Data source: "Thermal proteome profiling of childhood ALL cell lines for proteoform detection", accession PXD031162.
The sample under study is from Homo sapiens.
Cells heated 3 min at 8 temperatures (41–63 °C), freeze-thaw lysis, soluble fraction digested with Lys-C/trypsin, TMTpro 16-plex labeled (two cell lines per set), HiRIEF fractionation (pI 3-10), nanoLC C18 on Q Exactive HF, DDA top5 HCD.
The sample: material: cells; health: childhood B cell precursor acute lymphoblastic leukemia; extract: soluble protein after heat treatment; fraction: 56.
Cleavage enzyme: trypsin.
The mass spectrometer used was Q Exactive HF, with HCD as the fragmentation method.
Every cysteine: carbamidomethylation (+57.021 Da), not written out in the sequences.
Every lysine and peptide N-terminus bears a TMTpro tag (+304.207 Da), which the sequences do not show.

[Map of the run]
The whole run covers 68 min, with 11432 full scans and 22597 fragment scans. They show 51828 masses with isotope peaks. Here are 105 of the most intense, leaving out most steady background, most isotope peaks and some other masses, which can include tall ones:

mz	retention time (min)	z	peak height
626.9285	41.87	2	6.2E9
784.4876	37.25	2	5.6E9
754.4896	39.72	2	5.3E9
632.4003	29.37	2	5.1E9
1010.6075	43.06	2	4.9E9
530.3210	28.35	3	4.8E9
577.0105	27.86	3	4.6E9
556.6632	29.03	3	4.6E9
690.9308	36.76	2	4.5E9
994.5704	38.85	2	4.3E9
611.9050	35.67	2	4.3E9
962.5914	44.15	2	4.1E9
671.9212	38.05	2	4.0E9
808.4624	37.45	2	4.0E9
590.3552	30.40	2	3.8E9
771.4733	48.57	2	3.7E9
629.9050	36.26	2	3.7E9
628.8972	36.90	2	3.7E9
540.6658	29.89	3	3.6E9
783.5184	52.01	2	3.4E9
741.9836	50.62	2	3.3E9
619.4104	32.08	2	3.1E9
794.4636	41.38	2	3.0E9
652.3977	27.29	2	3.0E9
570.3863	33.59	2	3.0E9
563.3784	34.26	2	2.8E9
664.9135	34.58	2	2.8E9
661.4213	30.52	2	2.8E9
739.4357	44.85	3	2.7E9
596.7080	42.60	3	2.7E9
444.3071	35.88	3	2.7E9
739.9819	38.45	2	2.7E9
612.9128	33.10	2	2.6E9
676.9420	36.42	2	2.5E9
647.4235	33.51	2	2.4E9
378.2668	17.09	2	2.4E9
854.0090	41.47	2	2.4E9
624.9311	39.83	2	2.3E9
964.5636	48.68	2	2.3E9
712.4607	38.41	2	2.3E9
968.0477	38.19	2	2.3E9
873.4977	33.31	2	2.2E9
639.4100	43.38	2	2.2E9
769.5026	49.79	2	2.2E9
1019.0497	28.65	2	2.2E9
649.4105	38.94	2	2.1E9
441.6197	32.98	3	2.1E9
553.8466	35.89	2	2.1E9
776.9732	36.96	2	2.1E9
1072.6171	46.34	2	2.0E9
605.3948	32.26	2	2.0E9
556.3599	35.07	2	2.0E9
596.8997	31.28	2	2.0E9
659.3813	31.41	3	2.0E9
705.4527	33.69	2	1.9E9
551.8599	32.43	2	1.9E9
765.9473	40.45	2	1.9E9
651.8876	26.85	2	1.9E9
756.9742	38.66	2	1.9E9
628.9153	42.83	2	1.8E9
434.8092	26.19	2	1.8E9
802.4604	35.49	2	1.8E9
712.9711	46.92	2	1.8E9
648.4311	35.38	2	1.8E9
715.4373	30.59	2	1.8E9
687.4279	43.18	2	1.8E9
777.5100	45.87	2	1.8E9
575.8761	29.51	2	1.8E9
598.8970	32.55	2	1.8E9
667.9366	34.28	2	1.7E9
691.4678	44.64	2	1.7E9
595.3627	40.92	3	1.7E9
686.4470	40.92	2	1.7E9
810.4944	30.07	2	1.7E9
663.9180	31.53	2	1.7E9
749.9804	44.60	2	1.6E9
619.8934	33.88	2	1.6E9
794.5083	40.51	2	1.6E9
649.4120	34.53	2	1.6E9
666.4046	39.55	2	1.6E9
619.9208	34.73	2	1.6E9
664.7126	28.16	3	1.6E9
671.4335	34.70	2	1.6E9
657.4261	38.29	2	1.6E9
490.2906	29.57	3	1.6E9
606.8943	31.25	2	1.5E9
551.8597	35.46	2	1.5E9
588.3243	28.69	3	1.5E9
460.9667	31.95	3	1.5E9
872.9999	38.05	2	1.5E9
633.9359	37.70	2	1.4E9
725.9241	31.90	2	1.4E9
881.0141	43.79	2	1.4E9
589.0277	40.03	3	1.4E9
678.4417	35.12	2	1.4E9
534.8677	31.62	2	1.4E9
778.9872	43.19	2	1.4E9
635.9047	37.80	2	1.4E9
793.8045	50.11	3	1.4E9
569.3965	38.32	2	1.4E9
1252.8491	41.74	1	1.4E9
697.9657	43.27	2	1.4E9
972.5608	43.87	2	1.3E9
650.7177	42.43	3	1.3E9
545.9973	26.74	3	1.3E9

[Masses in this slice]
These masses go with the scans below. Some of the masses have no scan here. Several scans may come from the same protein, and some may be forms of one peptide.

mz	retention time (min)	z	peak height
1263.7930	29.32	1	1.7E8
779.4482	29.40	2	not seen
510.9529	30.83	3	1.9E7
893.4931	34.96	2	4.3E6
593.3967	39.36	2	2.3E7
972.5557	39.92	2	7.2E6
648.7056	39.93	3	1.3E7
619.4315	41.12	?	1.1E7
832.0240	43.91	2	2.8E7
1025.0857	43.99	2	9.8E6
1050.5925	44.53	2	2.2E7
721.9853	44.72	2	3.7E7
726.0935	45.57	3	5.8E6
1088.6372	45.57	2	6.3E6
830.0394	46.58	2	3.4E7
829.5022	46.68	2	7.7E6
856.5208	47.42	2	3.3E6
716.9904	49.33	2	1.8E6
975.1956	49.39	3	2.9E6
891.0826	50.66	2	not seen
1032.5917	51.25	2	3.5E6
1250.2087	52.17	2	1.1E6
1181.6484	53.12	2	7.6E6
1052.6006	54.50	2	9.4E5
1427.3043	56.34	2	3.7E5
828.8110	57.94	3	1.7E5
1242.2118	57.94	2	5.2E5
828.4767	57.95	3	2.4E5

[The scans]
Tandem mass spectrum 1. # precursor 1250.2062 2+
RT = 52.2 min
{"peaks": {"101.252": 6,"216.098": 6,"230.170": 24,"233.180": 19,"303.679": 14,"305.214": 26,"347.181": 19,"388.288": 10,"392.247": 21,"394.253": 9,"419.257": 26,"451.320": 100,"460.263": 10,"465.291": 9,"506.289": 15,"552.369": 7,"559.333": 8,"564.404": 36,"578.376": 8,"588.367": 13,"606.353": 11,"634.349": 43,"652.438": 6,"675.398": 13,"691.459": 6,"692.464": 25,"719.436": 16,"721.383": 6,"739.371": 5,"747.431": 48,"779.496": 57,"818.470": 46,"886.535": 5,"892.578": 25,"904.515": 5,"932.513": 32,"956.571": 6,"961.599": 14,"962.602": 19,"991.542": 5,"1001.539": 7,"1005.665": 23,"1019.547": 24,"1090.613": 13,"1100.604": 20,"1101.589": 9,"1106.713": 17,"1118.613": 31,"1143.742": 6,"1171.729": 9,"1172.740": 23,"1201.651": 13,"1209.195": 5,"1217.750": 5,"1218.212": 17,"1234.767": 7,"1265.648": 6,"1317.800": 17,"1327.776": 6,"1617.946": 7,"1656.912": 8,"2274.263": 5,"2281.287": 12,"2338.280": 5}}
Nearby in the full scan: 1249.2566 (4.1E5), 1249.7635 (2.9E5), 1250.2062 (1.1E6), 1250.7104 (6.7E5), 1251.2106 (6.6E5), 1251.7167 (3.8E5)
Ion assignments:
* 451.320 = y1 +K
* 564.404 = y2 +L
* 692.464 = y3 +Q
* 779.496 = y4 +S
* 892.578 = y5 +L
* 1005.665 = y6 +L
* 1106.713 = y7 +T
* 1234.767 = y8 +Q
* 419.257 = b1 +N
* 506.289 = b2 +S
* 634.349 = b3 +Q
* 747.431 = b4 +L
* 818.470 = b5 +A
* 932.513 = b6 +N
* 1019.547 = b7 +S
* 1118.613 = b8 +V
* 1265.648 = b9 +M[+15.9949]
* 1217.750 = y8-NH3
* 1317.800 = y9-CH4SO
* 1617.946 = y12-CH4SO
* 1001.539 = b7-H2O
* 1100.604 = b8-H2O
* 1101.589 = b8-NH3
* 1201.651 = b9-CH4SO
* 606.353 = a3
* 719.436 = a4
* 904.515 = a6
* 1090.613 = a8
* 1218.212 = prec-CH4SO++
* 216.098 = SQ internal
* 305.214 = cleaved tag
Peptide: NSQLANSVM[+15.9949]QTLLSQLK
Match probability: 0.99
From: Fanconi anemia group I protein (FANCI, Q9NVI1)
Probably co-isolated: SPVSPLAAQGIPLPAQLTK, charge 2, m/z 1248.76; its peaks: y2 552.369, b3 588.367, b4 675.398, b7 956.571, y6 961.599

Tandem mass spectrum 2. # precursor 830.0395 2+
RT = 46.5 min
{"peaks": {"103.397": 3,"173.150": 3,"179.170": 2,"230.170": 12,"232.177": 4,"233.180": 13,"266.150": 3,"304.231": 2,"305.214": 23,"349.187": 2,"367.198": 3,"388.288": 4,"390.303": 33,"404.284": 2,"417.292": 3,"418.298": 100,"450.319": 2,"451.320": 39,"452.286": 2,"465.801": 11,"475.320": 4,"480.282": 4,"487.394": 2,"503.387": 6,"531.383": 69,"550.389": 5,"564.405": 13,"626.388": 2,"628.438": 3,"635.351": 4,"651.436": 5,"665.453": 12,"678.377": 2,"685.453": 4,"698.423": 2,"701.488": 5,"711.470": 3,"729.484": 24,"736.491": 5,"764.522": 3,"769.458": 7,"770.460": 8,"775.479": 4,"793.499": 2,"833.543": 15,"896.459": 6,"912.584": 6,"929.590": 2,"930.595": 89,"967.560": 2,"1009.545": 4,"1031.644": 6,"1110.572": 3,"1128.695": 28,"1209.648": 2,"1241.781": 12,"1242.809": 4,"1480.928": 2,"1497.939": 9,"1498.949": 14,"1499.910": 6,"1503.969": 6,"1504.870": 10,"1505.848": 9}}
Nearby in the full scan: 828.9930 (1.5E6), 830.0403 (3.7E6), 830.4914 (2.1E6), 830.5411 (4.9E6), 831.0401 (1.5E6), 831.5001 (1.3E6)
Ion assignments:
* 451.320 = y1 +K
* 564.405 = y2 +L
* 665.453 = y3 +T
* 736.491 = y4 +A
* 833.543 = y5 +P
* 930.595 = y6 +P
* 465.801 = y6++
* 1031.644 = y7 +T
* 1128.695 = y8 +P
* 1241.781 = y9 +L
* 418.298 = b1 +I
* 531.383 = b2 +L
* 628.438 = b3 +P
* 729.484 = b4 +T
* 912.584 = y6-H2O
* 711.470 = b4-H2O
* 390.303 = a1
* 503.387 = a2
* 701.488 = a4
* 266.150 = PPA internal
* 367.198 = TPPA internal
* 480.282 = PPATL internal
* 305.214 = cleaved tag
Peptide: ILPTPPATLK
Match probability: 0.99
From: Inositol hexakisphosphate and diphosphoinositol-pentakisphosphate kinase 2 (PPIP5K2, O43314)
Probably co-isolated: LGCFNLTVK, charge 2, m/z 830.49; its peaks: b2 475.320, y2 550.389, b3 635.351, y3 651.436, y4 764.522, b5 896.459, b6 1009.545

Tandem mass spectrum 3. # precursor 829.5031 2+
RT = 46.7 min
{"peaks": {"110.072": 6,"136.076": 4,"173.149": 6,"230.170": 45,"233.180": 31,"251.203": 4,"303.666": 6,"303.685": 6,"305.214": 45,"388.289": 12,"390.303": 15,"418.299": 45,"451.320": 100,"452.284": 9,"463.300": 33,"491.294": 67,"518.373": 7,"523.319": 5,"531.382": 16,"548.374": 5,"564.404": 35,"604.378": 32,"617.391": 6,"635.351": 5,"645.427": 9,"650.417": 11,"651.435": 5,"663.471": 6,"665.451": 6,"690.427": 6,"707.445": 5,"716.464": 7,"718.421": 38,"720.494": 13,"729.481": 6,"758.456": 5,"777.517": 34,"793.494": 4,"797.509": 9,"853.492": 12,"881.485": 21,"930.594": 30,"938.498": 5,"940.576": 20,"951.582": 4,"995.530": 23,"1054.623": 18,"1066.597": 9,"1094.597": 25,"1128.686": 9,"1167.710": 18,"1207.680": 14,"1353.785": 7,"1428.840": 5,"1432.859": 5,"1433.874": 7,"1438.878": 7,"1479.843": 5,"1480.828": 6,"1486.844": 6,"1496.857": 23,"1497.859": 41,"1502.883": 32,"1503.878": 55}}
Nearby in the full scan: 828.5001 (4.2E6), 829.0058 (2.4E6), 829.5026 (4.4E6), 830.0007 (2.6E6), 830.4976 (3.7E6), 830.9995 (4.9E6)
Ion assignments:
* 451.320 = y1 +K
* 564.404 = y2 +I
* 663.471 = y3 +V
* 720.494 = y4 +G
* 777.517 = y5 +G
* 940.576 = y6 +Y
* 1054.623 = y7 +N
* 1167.710 = y8 +L
* 491.294 = b1 +W
* 604.378 = b2 +L
* 718.421 = b3 +N
* 881.485 = b4 +Y
* 938.498 = b5 +G
* 995.530 = b6 +G
* 1094.597 = b7 +V
* 1207.680 = b8 +I
* 463.300 = a1
* 690.427 = a3
* 853.492 = a4
* 1066.597 = a7
* 136.076 = imm(Y)
* 305.214 = cleaved tag
Peptide: WLNYGGVIK
Match probability: 0.99
From: DNA primase small subunit (PRIM1, P49642)

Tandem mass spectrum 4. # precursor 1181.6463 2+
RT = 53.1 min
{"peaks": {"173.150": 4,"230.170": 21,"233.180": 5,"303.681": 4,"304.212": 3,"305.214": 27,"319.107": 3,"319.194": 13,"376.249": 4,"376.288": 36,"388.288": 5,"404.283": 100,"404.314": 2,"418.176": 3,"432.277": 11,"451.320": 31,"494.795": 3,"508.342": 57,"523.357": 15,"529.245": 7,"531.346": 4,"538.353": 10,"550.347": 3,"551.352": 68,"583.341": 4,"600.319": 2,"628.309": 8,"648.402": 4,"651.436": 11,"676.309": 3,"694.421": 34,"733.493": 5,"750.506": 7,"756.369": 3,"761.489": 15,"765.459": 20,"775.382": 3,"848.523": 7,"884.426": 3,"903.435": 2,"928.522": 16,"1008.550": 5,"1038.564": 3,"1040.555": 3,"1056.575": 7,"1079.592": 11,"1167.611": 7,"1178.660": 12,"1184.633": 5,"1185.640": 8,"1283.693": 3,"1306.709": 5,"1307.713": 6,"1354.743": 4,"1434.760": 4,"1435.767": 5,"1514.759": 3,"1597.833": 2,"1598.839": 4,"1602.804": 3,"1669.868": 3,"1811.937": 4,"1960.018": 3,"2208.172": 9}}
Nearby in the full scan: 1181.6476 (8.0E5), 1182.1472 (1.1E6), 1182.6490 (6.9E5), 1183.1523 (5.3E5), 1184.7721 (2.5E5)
Ion assignments:
* 451.320 = y1 +K
* 508.342 = y2 +G
* 694.421 = y3 +W
* 765.459 = y4 +A
* 928.522 = y5 +Y
* 1056.575 = y6 +Q
* 1184.633 = y7 +Q
* 1283.693 = y8 +V
* 1354.743 = y9 +A
* 1514.759 = y10 +C
* 1811.937 = y13 +PLS
* 404.283 = b1 +V
* 551.352 = b2 +F
* 648.402 = b3 +P
* 761.489 = b4 +L
* 848.523 = b5 +S
* 1008.550 = b6 +C
* 1079.592 = b7 +A
* 1178.660 = b8 +V
* 1306.709 = b9 +Q
* 1434.760 = b10 +Q
* 1597.833 = b11 +Y
* 1167.611 = y7-NH3
* 376.288 = a1
* 523.357 = a2
* 733.493 = a4
* 319.107 = SCA internal
* 418.176 = SCAV internal
* 529.245 = PLSCA internal
* 628.309 = PLSCAV internal
* 305.214 = cleaved tag
* 1307.713 = b9 13C
* 1435.767 = b10 13C
* 1598.839 = b11 13C
Peptide: VFPLSCAVQQYAWGK
Match probability: 0.99
From: Mannose-6-phosphate isomerase (MPI, P34949)

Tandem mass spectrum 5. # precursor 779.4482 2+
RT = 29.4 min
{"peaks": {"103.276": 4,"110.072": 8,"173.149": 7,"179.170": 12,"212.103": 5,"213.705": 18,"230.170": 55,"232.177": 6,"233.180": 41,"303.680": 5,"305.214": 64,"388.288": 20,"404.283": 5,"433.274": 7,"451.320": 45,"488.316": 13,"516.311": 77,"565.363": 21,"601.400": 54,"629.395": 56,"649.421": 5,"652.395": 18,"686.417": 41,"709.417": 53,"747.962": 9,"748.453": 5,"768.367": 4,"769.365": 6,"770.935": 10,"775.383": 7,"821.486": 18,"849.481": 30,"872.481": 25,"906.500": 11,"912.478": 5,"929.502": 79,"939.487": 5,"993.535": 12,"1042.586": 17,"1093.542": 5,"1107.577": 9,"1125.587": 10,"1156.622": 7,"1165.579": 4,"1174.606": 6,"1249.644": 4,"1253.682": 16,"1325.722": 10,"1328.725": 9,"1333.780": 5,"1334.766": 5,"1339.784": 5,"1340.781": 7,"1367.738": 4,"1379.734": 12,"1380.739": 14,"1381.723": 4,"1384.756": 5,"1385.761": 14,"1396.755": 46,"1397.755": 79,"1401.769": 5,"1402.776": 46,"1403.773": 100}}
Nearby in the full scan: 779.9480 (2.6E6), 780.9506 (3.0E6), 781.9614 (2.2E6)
Ion assignments:
* 451.320 = y1 +K
* 565.363 = y2 +N
* 652.395 = y3 +S
* 709.417 = y4 +G
* 872.481 = y5 +Y
* 929.502 = y6 +G
* 1042.586 = y7 +I
* 1156.622 = y8 +N
* 516.311 = b2 +PN
* 629.395 = b3 +I
* 686.417 = b4 +G
* 849.481 = b5 +Y
* 906.500 = b6 +G
* 993.535 = b7 +S
* 1107.577 = b8 +N
* 912.478 = y6-NH3
* 488.316 = a2
* 601.400 = a3
* 821.486 = a5
* 770.935 = prec-NH3++
* 305.214 = cleaved tag
Peptide: PNIGYGSNK
Match probability: 0.99
From: Large ribosomal subunit protein eL32 (RPL32, P62910)

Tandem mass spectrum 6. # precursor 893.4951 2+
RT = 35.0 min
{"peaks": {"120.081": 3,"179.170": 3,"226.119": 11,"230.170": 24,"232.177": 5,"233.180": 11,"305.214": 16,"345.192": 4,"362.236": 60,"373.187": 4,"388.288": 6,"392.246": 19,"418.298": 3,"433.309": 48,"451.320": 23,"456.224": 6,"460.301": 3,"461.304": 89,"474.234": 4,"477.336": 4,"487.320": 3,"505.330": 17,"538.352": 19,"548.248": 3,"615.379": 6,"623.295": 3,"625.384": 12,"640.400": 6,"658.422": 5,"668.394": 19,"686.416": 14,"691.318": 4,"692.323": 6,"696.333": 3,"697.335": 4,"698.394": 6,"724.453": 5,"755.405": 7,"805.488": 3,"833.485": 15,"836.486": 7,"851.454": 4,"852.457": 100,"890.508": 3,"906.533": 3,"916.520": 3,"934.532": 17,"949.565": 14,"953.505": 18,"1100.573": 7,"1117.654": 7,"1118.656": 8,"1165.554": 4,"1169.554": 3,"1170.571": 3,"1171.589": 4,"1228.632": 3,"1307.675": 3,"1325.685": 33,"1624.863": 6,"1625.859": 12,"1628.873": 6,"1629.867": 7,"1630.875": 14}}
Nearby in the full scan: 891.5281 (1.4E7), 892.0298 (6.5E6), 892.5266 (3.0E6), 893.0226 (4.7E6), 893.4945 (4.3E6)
Ion assignments:
* 451.320 = y1 +K
* 538.352 = y2 +S
* 755.405 = y4 +GC
* 852.457 = y5 +P
* 953.505 = y6 +T
* 1100.573 = y7 +F
* 1228.632 = y9 +GA
* 1325.685 = y10 +P
* 362.236 = b1 +G
* 461.304 = b2 +V
* 615.379 = b4 +PG
* 686.416 = b5 +A
* 833.485 = b6 +F
* 934.532 = b7 +T
* 1307.675 = y10-H2O
* 916.520 = b7-H2O
* 433.309 = a2
* 658.422 = a5
* 805.488 = a6
* 906.533 = a7
* 226.119 = PGA internal
* 373.187 = PGAF internal
* 474.234 = PGAFT internal
* 120.081 = imm(F)
* 305.214 = cleaved tag
Peptide: GVPGAFTPGCSK
Match probability: 0.99
From: Peroxiredoxin-5, mitochondrial (PRDX5, P30044)

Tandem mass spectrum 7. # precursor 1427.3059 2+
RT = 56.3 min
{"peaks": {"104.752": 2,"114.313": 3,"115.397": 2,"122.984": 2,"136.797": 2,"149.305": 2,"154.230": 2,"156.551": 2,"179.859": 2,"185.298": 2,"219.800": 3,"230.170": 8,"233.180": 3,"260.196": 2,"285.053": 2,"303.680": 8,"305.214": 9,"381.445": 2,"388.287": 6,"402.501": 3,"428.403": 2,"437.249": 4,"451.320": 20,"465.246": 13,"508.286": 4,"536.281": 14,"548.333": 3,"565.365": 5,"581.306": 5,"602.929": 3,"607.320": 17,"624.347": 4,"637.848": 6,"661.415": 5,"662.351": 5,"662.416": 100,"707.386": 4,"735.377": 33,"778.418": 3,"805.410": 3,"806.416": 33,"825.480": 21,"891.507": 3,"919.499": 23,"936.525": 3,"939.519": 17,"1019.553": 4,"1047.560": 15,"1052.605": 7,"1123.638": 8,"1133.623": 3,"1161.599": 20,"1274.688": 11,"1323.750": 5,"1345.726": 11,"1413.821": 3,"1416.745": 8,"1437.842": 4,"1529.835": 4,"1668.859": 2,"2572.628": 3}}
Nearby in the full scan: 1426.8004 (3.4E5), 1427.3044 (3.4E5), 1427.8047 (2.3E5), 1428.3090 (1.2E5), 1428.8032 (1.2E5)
Ion assignments:
* 451.320 = y1 +K
* 565.365 = y2 +N
* 662.416 = y3 +P
* 825.480 = y4 +Y
* 939.519 = y5 +N
* 1052.605 = y6 +I
* 1123.638 = y7 +A
* 1323.750 = y9 +SL
* 465.246 = b1 +C
* 536.281 = b2 +A
* 607.320 = b3 +A
* 735.377 = b4 +Q
* 806.416 = b5 +A
* 919.499 = b6 +L
* 1047.560 = b7 +Q
* 1161.599 = b8 +N
* 1274.688 = b9 +I
* 1345.726 = b10 +A
* 1416.745 = b11 +A
* 1529.835 = b12 +I
* 548.333 = y2-NH3
* 437.249 = a1
* 508.286 = a2
* 707.386 = a4
* 778.418 = a5
* 891.507 = a6
* 305.214 = cleaved tag
Peptide: CAAQALQNIAAISLAINYPNK at M+1
Match probability: 0.99
From: Zinc finger ZZ-type and EF-hand domain-containing protein 1 (ZZEF1, O43149)

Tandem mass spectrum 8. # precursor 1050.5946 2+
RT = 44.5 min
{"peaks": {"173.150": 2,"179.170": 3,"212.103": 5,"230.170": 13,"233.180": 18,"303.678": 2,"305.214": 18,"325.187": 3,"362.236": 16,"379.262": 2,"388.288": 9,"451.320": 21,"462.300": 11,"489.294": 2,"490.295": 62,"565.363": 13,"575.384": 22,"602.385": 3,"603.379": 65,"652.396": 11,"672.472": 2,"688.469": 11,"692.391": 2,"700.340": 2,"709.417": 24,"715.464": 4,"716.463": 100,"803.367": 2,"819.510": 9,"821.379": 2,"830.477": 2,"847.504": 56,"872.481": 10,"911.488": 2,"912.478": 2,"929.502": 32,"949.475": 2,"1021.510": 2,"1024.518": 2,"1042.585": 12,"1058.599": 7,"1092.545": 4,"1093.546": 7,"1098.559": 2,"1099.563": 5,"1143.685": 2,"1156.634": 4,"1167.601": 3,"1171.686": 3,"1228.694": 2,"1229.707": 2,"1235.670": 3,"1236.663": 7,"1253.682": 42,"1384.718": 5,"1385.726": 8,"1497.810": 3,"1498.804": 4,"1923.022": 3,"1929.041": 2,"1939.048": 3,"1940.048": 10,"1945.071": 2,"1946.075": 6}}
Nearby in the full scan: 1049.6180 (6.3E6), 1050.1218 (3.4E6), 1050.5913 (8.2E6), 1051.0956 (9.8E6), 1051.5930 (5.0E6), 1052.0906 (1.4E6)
Relative to scan 5, the neutral mass is about 542.29 Da heavier. Recurring here: scan 5's y1, y2, y3, y4, y5, y6, y7 and y8. Shifted by that mass: that scan's b2 to 1058.599 (b7 here), b3 to 1171.686 (b8 here), b4 to 1228.694 (b9 here).
Ion assignments:
* 451.320 = y1 +K
* 565.363 = y2 +N
* 652.396 = y3 +S
* 709.417 = y4 +G
* 872.481 = y5 +Y
* 929.502 = y6 +G
* 1042.585 = y7 +I
* 1156.634 = y8 +N
* 1253.682 = y9 +P
* 1384.718 = y10 +M
* 1497.810 = y11 +L
* 362.236 = b1 +G
* 490.295 = b2 +Q
* 603.379 = b3 +I
* 716.463 = b4 +L
* 847.504 = b5 +M
* 1058.599 = b7 +PN
* 1171.686 = b8 +I
* 1228.694 = b9 +G
* 692.391 = y4-NH3
* 911.488 = y6-H2O
* 912.478 = y6-NH3
* 1235.670 = y9-H2O
* 1236.663 = y9-NH3
* 830.477 = b5-NH3
* 462.300 = a2
* 575.384 = a3
* 688.469 = a4
* 819.510 = a5
* 1143.685 = a8
* 212.103 = PN internal
* 325.187 = PNI internal
* 305.214 = cleaved tag
* 1229.707 = b9 13C
* 1385.726 = y10 13C
* 1498.804 = y11 13C
Peptide: GQILMPNIGYGSNK
Match probability: 0.99
From: Large ribosomal subunit protein eL32 (RPL32, P62910)

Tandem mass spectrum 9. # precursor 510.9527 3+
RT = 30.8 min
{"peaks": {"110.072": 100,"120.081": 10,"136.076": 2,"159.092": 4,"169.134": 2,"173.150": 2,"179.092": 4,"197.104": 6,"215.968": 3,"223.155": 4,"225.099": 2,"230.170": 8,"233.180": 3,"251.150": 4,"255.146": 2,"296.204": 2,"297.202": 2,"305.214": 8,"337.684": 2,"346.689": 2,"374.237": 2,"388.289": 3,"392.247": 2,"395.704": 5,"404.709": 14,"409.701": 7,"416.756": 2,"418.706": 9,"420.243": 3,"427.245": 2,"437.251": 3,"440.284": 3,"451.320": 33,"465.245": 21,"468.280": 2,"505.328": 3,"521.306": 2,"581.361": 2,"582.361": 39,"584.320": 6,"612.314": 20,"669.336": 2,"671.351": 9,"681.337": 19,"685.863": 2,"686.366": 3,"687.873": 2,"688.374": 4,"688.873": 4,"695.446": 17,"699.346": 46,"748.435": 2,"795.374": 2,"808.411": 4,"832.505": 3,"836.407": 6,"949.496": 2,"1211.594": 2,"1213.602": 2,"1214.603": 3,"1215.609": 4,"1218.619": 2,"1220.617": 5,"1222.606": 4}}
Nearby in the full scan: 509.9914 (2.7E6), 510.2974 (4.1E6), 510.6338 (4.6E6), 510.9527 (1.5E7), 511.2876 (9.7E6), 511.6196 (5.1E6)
Ion assignments:
* 451.320 = y1 +K
* 582.361 = y2 +M
* 695.446 = y3 +L
* 832.505 = y4 +H
* 416.756 = y4++
* 465.245 = b1 +C
* 612.314 = b2 +F
* 699.346 = b3 +S
* 836.407 = b4 +H
* 418.706 = b4++
* 949.496 = b5 +L
* 681.337 = b3-H2O
* 409.701 = b4-H2O++
* 437.251 = a1
* 584.320 = a2
* 671.351 = a3
* 808.411 = a4
* 197.104 = SH-CO internal
* 223.155 = HL-CO internal
* 225.099 = SH internal
* 251.150 = HL internal
* 110.072 = imm(H)
* 120.081 = imm(F)
* 305.214 = cleaved tag
Peptide: CFSHLMK
Match probability: 0.99
From: Mannose-6-phosphate isomerase (MPI, P34949) (or a close relative)

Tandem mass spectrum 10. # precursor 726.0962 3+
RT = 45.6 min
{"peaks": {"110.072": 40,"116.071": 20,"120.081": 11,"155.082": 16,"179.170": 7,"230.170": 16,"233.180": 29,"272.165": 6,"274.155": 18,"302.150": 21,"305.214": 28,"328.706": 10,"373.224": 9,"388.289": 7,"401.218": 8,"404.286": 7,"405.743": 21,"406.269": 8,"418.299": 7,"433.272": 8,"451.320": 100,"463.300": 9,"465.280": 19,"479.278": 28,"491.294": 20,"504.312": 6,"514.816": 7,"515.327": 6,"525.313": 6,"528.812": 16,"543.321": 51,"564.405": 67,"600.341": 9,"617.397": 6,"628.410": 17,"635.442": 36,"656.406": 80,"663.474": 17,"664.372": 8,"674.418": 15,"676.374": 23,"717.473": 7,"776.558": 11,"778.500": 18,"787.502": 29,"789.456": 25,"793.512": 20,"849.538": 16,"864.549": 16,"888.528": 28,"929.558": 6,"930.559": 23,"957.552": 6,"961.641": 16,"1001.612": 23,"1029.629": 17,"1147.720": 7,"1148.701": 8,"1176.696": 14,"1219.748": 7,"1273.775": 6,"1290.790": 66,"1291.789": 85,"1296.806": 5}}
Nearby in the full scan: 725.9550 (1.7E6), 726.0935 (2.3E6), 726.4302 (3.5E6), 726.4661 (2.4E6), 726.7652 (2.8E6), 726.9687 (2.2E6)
Ion assignments:
* 451.320 = y1 +K
* 564.405 = y2 +L
* 635.442 = y3 +A
* 778.500 = y4 +E[+14.0157]
* 849.538 = y5 +A
* 543.321 = b2 +TH
* 272.165 = b2++
* 656.406 = b3 +L
* 328.706 = b3++
* 405.743 = b5++ +PG
* 957.552 = b6 +F
* 479.278 = b6++
* 528.812 = b7++ +V
* 600.341 = b8++ +E[+14.0157]
* 664.372 = b9++ +Q
* 525.313 = b2-H2O
* 515.327 = a2
* 628.410 = a3
* 929.558 = a6
* 155.082 = PG internal
* 302.150 = PGF internal
* 401.218 = PGFV internal
* 110.072 = imm(H)
* 120.081 = imm(F)
* 305.214 = cleaved tag
Peptide: THLPGFVE[+14.0157]QAE[+14.0157]ALK
Match probability: 0.90
From: Peroxiredoxin-5, mitochondrial (PRDX5, P30044)

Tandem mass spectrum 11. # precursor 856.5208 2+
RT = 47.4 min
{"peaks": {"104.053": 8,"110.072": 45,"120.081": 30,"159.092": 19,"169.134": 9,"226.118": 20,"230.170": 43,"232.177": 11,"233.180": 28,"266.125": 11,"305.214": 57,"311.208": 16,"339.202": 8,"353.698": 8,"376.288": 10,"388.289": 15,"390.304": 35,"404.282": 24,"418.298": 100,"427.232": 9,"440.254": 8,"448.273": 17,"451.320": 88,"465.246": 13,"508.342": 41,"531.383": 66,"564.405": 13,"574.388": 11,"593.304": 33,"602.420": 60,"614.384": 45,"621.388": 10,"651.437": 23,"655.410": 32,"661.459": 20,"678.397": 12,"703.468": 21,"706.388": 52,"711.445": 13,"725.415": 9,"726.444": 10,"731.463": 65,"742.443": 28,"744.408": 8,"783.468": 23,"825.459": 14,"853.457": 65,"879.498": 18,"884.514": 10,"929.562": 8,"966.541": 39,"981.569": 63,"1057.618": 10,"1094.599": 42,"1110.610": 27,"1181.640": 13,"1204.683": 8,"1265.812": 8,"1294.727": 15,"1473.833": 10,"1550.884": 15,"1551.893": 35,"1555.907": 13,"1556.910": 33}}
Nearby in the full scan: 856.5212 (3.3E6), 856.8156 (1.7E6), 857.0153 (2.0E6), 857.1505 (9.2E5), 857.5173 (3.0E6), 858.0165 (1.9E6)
Ion assignments: none
Peptide: unidentified

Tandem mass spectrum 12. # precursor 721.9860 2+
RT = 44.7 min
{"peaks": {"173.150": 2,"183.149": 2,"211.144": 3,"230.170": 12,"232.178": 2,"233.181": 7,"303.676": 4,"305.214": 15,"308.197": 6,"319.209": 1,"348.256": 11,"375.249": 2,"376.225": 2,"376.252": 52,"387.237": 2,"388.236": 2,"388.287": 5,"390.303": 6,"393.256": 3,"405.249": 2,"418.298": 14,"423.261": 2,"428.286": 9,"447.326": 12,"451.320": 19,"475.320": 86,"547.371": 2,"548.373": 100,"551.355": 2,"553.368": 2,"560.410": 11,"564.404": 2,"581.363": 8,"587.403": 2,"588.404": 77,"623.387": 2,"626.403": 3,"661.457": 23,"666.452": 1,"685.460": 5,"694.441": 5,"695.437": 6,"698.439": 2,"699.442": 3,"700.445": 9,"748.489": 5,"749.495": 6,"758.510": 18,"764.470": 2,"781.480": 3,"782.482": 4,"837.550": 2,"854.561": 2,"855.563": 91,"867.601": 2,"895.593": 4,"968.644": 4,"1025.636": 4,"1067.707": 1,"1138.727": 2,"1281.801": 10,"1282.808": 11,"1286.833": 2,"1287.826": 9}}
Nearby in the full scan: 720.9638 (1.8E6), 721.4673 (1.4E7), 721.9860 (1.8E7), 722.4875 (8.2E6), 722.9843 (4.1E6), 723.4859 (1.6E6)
Ion assignments:
* 451.320 = y1 +K
* 548.373 = y2 +P
* 661.457 = y3 +L
* 758.510 = y4 +P
* 855.563 = y5 +P
* 428.286 = y5++
* 968.644 = y6 +L
* 1067.707 = y7 +V
* 376.252 = b1 +A
* 475.320 = b2 +V
* 588.404 = b3 +L
* 685.460 = b4 +P
* 895.593 = b6 +PL
* 348.256 = a1
* 447.326 = a2
* 560.410 = a3
* 867.601 = a6
* 183.149 = LP-CO internal
* 211.144 = LP internal
* 308.197 = LPP internal
* 405.249 = PPLP internal
* 305.214 = cleaved tag
Peptide: AVLPPLPK
Match probability: 0.99
From: Muscleblind-like protein 1 (MBNL1, Q9NR56)

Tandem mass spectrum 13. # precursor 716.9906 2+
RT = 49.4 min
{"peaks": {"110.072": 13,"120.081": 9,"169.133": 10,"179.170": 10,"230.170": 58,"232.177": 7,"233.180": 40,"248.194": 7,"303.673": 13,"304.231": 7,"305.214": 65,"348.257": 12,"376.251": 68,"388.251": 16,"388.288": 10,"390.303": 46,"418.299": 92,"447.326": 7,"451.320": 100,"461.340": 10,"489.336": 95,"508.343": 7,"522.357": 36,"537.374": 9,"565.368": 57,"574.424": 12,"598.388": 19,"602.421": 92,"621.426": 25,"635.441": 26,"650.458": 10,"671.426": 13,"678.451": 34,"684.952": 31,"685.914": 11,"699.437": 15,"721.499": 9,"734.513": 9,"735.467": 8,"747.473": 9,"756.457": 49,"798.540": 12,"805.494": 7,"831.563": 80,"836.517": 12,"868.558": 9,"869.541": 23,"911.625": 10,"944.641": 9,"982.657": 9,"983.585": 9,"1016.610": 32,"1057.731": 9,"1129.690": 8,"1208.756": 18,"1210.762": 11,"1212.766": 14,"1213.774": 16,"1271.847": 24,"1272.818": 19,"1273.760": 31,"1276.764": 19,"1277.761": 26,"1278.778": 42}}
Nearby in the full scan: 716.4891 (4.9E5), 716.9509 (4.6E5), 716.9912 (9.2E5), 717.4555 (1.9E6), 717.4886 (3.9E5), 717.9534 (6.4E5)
Ion assignments:
* 451.320 = y1 +K
* 522.357 = y2 +A
* 635.441 = y3 +L
* 734.513 = y4 +V
* 831.563 = y5 +P
* 944.641 = y6 +L
* 1057.731 = y7 +L
* 376.251 = b1 +A
* 489.336 = b2 +L
* 602.421 = b3 +L
* 798.540 = b5 +PV
* 911.625 = b6 +L
* 982.657 = b7 +A
* 348.257 = a1
* 461.340 = a2
* 574.424 = a3
* 305.214 = cleaved tag
Peptide: ALLPVLAK
Match probability: 0.99
From: Pentatricopeptide repeat-containing protein 1, mitochondrial (PTCD1, O75127)

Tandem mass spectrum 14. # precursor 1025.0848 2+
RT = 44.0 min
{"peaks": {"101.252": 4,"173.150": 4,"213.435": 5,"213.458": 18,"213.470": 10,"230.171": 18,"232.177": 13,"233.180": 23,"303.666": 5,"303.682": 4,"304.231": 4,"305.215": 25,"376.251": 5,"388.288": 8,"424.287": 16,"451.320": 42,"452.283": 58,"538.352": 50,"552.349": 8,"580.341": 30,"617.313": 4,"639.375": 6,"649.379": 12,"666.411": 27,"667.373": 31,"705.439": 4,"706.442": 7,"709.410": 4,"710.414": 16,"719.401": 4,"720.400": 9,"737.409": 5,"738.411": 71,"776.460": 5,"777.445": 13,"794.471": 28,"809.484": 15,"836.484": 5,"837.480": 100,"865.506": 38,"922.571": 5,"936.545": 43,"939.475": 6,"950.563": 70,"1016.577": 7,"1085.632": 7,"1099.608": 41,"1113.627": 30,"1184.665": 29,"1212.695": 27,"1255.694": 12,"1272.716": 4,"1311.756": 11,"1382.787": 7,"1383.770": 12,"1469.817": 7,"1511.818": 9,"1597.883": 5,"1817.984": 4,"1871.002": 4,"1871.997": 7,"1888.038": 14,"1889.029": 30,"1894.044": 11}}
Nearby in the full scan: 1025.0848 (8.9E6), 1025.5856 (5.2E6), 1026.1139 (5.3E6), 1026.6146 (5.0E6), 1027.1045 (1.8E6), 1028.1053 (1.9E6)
Ion assignments:
* 451.320 = y1 +K
* 538.352 = y2 +S
* 666.411 = y3 +Q
* 794.471 = y4 +Q
* 865.506 = y5 +A
* 936.545 = y6 +A
* 1099.608 = y7 +Y
* 1212.695 = y8 +L
* 1311.756 = y9 +V
* 1382.787 = y10 +A
* 1469.817 = y11 +S
* 1597.883 = y12 +Q
* 452.283 = b1 +F
* 580.341 = b2 +Q
* 667.373 = b3 +S
* 738.411 = b4 +A
* 837.480 = b5 +V
* 950.563 = b6 +L
* 1113.627 = b7 +Y
* 1184.665 = b8 +A
* 1255.694 = b9 +A
* 1383.770 = b10 +Q
* 1511.818 = b11 +Q
* 649.379 = y3-NH3
* 776.460 = y4-H2O
* 777.445 = y4-NH3
* 720.400 = b4-H2O
* 424.287 = a1
* 552.349 = a2
* 639.375 = a3
* 710.414 = a4
* 809.484 = a5
* 922.571 = a6
* 1085.632 = a7
* 1016.577 = prec-NH3++
* 305.215 = cleaved tag
Peptide: FQSAVLYAAQQSK
Match probability: 0.99
From: Beta-mannosidase (MANBA, O00462)

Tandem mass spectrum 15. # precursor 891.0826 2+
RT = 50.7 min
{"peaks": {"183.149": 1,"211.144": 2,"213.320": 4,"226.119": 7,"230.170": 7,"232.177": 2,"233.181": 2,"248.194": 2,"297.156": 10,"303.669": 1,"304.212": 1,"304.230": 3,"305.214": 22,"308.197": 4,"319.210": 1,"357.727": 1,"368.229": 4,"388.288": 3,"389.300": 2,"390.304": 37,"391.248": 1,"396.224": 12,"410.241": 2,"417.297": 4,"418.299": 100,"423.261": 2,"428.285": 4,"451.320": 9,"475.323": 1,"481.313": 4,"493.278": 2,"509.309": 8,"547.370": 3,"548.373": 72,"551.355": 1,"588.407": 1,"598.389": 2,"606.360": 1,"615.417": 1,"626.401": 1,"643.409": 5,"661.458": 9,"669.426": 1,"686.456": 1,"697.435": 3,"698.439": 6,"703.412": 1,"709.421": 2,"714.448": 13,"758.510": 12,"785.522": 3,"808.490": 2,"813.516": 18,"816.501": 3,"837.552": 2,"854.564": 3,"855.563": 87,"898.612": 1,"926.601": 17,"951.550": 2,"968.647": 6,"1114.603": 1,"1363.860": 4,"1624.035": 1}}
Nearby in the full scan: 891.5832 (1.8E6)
Against scan 12, this peptide measures about 338.19 Da heavier. Recurring here: that scan's y1, y2, y3, y4, y5, y5++ and y6. Moved by the same mass: scan 12's b1 to 714.448 (b4 here), b2 to 813.516 (b5 here), b3 to 926.601 (b6 here).
Ion assignments:
* 451.320 = y1 +K
* 548.373 = y2 +P
* 661.458 = y3 +L
* 758.510 = y4 +P
* 855.563 = y5 +P
* 428.285 = y5++
* 968.647 = y6 +L
* 1363.860 = y10
* 418.299 = b1 +I
* 643.409 = b3 +PQ
* 714.448 = b4 +A
* 813.516 = b5 +V
* 926.601 = b6 +L
* 390.304 = a1
* 615.417 = a3
* 686.456 = a4
* 785.522 = a5
* 183.149 = LP-CO internal
* 211.144 = LP internal
* 226.119 = PQ internal
* 297.156 = PQA internal
* 308.197 = LPP internal
* 396.224 = PQAV internal
* 509.309 = PQAVL internal
* 606.360 = PQAVLP internal
* 305.214 = cleaved tag
Peptide: IPQAVLPPLPK
Match probability: 0.99
From: Muscleblind-like protein 1 (MBNL1, Q9NR56)

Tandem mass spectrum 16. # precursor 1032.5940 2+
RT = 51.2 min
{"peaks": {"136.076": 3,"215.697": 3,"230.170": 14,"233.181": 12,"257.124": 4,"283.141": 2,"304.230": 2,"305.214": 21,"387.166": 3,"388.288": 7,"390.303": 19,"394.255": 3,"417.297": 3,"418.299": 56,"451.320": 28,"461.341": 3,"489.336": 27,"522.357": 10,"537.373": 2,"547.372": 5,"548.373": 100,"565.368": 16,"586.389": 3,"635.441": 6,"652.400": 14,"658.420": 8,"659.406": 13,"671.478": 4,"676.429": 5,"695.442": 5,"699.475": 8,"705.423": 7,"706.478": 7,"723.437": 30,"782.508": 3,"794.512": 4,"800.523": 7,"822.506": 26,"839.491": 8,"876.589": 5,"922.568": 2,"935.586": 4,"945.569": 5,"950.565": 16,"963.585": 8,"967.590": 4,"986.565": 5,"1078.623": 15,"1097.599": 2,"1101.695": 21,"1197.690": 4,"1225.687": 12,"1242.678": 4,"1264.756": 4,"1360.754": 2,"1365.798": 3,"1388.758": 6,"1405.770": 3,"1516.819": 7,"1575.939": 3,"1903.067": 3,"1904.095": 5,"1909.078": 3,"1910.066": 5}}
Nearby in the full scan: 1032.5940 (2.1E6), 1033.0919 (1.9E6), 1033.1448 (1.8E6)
Ion assignments:
* 451.320 = y1 +K
* 548.373 = y2 +P
* 676.429 = y3 +Q
* 839.491 = y4 +Y
* 986.565 = y5 +F
* 1242.678 = y7 +QQ
* 418.299 = b1 +I
* 565.368 = b2 +F
* 652.400 = b3 +S
* 723.437 = b4 +A
* 822.506 = b5 +V
* 950.565 = b6 +Q
* 1078.623 = b7 +Q
* 1225.687 = b8 +F
* 1388.758 = b9 +Y
* 1516.819 = b10 +Q
* 658.420 = y3-H2O
* 659.406 = y3-NH3
* 1097.599 = y6-NH3
* 705.423 = b4-H2O
* 390.303 = a1
* 537.373 = a2
* 695.442 = a4
* 794.512 = a5
* 922.568 = a6
* 1197.690 = a8
* 1360.754 = a9
* 257.124 = QQ internal
* 136.076 = imm(Y)
* 305.214 = cleaved tag
Peptide: IFSAVQQFYQPK
Match probability: 0.99
From: Fanconi anemia group I protein (FANCI, Q9NVI1)

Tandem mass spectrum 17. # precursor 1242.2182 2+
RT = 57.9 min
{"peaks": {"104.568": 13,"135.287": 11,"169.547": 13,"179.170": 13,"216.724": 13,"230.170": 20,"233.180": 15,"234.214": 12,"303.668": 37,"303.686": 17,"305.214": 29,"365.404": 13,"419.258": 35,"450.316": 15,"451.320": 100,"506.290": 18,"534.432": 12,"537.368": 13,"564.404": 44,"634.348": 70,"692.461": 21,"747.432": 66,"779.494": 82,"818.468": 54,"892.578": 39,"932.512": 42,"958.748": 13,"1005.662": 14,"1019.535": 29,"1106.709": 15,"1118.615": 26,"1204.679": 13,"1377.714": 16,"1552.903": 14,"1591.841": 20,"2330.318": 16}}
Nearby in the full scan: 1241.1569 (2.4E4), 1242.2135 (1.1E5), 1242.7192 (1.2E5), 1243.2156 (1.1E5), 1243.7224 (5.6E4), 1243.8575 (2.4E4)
Relative to scan 1, the neutral mass is about 15.98 Da lighter. Shared peaks include scan 1's b8, y1, y2, y3, y4, y5, y6 and y7.
Ion assignments:
* 451.320 = y1 +K
* 564.404 = y2 +L
* 692.461 = y3 +Q
* 779.494 = y4 +S
* 892.578 = y5 +L
* 1005.662 = y6 +L
* 1106.709 = y7 +T
* 419.258 = b1 +N
* 506.290 = b2 +S
* 634.348 = b3 +Q
* 747.432 = b4 +L
* 818.468 = b5 +A
* 932.512 = b6 +N
* 1019.535 = b7 +S
* 1118.615 = b8 +V
* 1377.714 = b10 +MQ
* 1591.841 = b12 +TL
* 305.214 = cleaved tag
Peptide: NSQLANSVMQTLLSQLK
Match probability: 0.99
From: Fanconi anemia group I protein (FANCI, Q9NVI1)

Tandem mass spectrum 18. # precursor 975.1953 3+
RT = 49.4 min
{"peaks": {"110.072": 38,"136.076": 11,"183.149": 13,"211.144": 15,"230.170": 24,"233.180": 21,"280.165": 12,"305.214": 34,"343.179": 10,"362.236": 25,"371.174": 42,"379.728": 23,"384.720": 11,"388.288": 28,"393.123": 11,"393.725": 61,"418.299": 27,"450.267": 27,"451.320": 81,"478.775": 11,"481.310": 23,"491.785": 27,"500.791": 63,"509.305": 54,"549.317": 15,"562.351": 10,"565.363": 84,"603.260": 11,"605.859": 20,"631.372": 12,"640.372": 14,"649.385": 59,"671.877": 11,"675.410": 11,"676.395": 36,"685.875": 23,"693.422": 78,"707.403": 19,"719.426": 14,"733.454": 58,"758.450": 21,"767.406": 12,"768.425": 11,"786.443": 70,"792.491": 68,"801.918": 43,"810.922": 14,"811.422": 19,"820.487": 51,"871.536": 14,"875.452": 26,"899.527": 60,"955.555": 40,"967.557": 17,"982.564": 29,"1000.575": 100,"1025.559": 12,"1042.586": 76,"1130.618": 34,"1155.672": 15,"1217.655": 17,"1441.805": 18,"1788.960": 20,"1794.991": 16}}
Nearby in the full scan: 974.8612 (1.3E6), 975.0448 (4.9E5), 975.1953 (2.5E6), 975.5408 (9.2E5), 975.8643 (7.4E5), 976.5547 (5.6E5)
Ion assignments:
* 451.320 = y1 +K
* 565.363 = y2 +N
* 693.422 = y3 +Q
* 792.491 = y4 +V
* 955.555 = y5 +Y
* 1042.586 = y6 +S
* 1155.672 = y7 +I
* 418.299 = b1 +L
* 562.351 = b3 +SG
* 649.385 = b4 +S
* 786.443 = b5 +H
* 393.725 = b5++
* 899.527 = b6 +L
* 450.267 = b6++
* 1000.575 = b7 +T
* 500.791 = b7++
* 549.317 = b8++ +P
* 605.859 = b9++ +L
* 685.875 = b10++ +C
* 767.406 = b11++ +Y
* 810.922 = b12++ +S
* 675.410 = y3-H2O
* 676.395 = y3-NH3
* 1025.559 = y6-NH3
* 631.372 = b4-H2O
* 384.720 = b5-H2O++
* 982.564 = b7-H2O
* 491.785 = b7-H2O++
* 801.918 = b12-H2O++
* 875.452 = b13-H2O++
* 758.450 = a5
* 871.536 = a6
* 183.149 = PL-CO internal
* 211.144 = PL internal
* 371.174 = PLC internal
* 110.072 = imm(H)
* 136.076 = imm(Y)
* 305.214 = cleaved tag
* 811.422 = b12++ 13C
Peptide: LSGSHLTPLCYSFISYVQNK at M+1
Match probability: 0.99
From: Fanconi anemia group I protein (FANCI, Q9NVI1)

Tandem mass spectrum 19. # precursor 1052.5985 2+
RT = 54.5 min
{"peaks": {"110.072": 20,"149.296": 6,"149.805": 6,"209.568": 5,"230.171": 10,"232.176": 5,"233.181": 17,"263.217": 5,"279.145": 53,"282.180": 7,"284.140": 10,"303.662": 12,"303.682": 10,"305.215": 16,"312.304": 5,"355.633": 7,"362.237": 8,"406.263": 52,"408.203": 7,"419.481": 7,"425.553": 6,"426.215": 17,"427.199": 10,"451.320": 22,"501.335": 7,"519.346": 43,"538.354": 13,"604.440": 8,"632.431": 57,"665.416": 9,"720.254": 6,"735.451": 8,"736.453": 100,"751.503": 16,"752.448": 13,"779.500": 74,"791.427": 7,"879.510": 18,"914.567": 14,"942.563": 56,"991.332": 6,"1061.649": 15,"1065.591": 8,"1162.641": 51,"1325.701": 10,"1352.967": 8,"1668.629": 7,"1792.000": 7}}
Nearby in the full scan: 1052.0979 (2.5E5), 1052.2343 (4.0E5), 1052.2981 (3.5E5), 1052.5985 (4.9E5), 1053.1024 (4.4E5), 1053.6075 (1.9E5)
Ion assignments:
* 451.320 = y1 +K
* 538.354 = y2 +S
* 736.453 = y4 +PT
* 879.510 = y5 +E[+14.0157]
* 1065.591 = y6 +W
* 1162.641 = y7 +P
* 1325.701 = y8 +Y
* 406.263 = b1 +T
* 519.346 = b2 +I
* 632.431 = b3 +L
* 779.500 = b4 +F
* 942.563 = b5 +Y
* 501.335 = b2-H2O
* 604.440 = a3
* 751.503 = a4
* 914.567 = a5
* 284.140 = PW internal
* 427.199 = PWE[+14.0157] internal
* 305.215 = cleaved tag
Peptide: TILFYPWE[+14.0157]PTSK
Match probability: 0.90
From: Beta-mannosidase (MANBA, O00462)

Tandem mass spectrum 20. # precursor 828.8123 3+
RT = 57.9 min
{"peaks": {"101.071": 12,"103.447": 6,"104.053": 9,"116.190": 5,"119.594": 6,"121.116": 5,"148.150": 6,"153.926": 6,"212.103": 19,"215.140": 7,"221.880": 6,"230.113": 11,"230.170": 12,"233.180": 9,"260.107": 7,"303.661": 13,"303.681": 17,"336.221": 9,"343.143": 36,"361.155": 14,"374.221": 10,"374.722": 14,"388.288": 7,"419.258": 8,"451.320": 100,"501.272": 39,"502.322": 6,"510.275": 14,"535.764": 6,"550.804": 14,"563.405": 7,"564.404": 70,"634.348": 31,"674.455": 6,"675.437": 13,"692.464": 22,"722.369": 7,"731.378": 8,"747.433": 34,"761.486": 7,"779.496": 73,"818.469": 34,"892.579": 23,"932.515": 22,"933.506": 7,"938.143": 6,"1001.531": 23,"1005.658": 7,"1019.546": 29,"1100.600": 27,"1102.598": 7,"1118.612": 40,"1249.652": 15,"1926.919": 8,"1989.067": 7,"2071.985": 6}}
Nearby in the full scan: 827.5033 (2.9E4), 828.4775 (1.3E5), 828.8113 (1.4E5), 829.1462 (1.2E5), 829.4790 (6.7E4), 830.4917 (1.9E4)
Ion assignments:
* 451.320 = y1 +K
* 564.404 = y2 +L
* 692.464 = y3 +Q
* 779.496 = y4 +S
* 892.579 = y5 +L
* 1005.658 = y6 +L
* 419.258 = b1 +N
* 634.348 = b3 +SQ
* 747.433 = b4 +L
* 818.469 = b5 +A
* 932.515 = b6 +N
* 1019.546 = b7 +S
* 1118.612 = b8 +V
* 1249.652 = b9 +M
* 674.455 = y3-H2O
* 675.437 = y3-NH3
* 761.486 = y4-H2O
* 1001.531 = b7-H2O
* 1100.600 = b8-H2O
* 212.103 = QT-H2O internal
* 215.140 = TL internal
* 230.113 = QT internal
* 260.107 = MQ internal
* 343.143 = MQT-H2O internal
* 361.155 = MQT internal
* 101.071 = imm(Q)
* 104.053 = imm(M)
Peptide: NSQLANSVMQTLLSQLK at M+1
Match probability: 0.99
From: Fanconi anemia group I protein (FANCI, Q9NVI1)

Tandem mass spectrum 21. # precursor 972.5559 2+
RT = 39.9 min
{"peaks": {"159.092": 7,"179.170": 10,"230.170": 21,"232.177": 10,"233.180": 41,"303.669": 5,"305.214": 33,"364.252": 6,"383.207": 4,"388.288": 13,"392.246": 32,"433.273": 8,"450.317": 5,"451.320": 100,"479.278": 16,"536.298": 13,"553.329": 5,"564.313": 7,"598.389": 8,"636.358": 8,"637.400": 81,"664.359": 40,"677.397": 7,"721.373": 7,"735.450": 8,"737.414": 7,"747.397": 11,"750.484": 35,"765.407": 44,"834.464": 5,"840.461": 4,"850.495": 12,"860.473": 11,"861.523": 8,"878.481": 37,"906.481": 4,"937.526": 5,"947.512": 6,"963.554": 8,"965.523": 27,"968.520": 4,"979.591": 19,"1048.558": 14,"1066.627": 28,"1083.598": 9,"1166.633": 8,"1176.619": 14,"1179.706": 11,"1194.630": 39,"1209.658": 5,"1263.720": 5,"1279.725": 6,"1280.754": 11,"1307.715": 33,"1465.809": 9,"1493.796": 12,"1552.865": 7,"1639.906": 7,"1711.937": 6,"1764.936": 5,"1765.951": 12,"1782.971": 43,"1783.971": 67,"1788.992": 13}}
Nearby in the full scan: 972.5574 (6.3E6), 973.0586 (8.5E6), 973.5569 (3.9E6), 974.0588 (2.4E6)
Ion assignments:
* 451.320 = y1 +K
* 598.389 = y2 +F
* 735.450 = y3 +H
* 433.273 = b1 +Q
* 564.313 = b2 +M
* 677.397 = b3 +L
* 840.461 = b4 +Y
* 968.520 = b5 +Q
* 1209.658 = b8 +AGL
* 1493.796 = b10 +HF
* 747.397 = b10++
* 963.554 = prec-H2O++
* 305.214 = cleaved tag
Peptide: QMLYQAGLHFK
Match probability: 0.99
From: Beta-mannosidase (MANBA, O00462)

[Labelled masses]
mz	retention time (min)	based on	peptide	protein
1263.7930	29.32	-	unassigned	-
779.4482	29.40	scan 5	PNIGYGSNK	RPL32
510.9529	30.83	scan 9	CFSHLMK	MPI (or a close relative)
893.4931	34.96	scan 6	GVPGAFTPGCSK	PRDX5
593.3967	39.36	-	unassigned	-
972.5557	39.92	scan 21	QMLYQAGLHFK	MANBA
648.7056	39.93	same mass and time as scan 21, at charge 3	QMLYQAGLHFK	MANBA
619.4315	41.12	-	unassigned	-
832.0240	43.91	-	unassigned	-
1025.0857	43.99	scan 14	FQSAVLYAAQQSK	MANBA
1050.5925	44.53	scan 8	GQILMPNIGYGSNK	RPL32
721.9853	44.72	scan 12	AVLPPLPK	MBNL1
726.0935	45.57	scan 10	THLPGFVE[+14.0157]QAE[+14.0157]ALK	PRDX5
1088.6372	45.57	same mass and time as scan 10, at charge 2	THLPGFVE[+14.0157]QAE[+14.0157]ALK	PRDX5
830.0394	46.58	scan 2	ILPTPPATLK	PPIP5K2
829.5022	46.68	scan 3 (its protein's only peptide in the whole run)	WLNYGGVIK	PRIM1 (rests on one peptide)
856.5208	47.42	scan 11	unassigned	-
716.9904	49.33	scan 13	ALLPVLAK	PTCD1
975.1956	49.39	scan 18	LSGSHLTPLCYSFISYVQNK at M+1	FANCI
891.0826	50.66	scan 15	IPQAVLPPLPK	MBNL1
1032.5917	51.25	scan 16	IFSAVQQFYQPK	FANCI
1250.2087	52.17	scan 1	NSQLANSVM[+15.9949]QTLLSQLK	FANCI
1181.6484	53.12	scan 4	VFPLSCAVQQYAWGK	MPI
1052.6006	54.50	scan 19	TILFYPWE[+14.0157]PTSK	MANBA
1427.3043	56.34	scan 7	CAAQALQNIAAISLAINYPNK at M+1	ZZEF1
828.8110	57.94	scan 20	NSQLANSVMQTLLSQLK at M+1	FANCI
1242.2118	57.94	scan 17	NSQLANSVMQTLLSQLK	FANCI
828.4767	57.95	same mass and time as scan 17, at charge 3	NSQLANSVMQTLLSQLK	FANCI

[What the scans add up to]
- Scans 1, 16, 17, 18 and 20: 3 peptides of Fanconi anemia group I protein (FANCI, Q9NVI1). These scans cover residues 616-632, 915-926 and 1200-1219 of its 1328 residues.
- Scans 4 and 9: 2 peptides of Mannose-6-phosphate isomerase (MPI, P34949). These scans cover residues 6-20 and 197-203 of its 423 residues. 1 of the peptides could also come from a close relative.
- Scans 5 and 8: 2 peptides of Large ribosomal subunit protein eL32 (RPL32, P62910). These scans cover residues 51-64 of its 135 residues.
- Scans 6 and 10: 2 peptides of Peroxiredoxin-5, mitochondrial (PRDX5, P30044). These scans cover residues 91-116 of its 214 residues.
- Scans 12 and 15: 2 peptides of Muscleblind-like protein 1 (MBNL1, Q9NR56). These scans cover residues 289-299 of its 388 residues.
- Scans 14, 19 and 21: 3 peptides of Beta-mannosidase (MANBA, O00462). These scans cover residues 144-156, 594-604 and 852-863 of its 879 residues.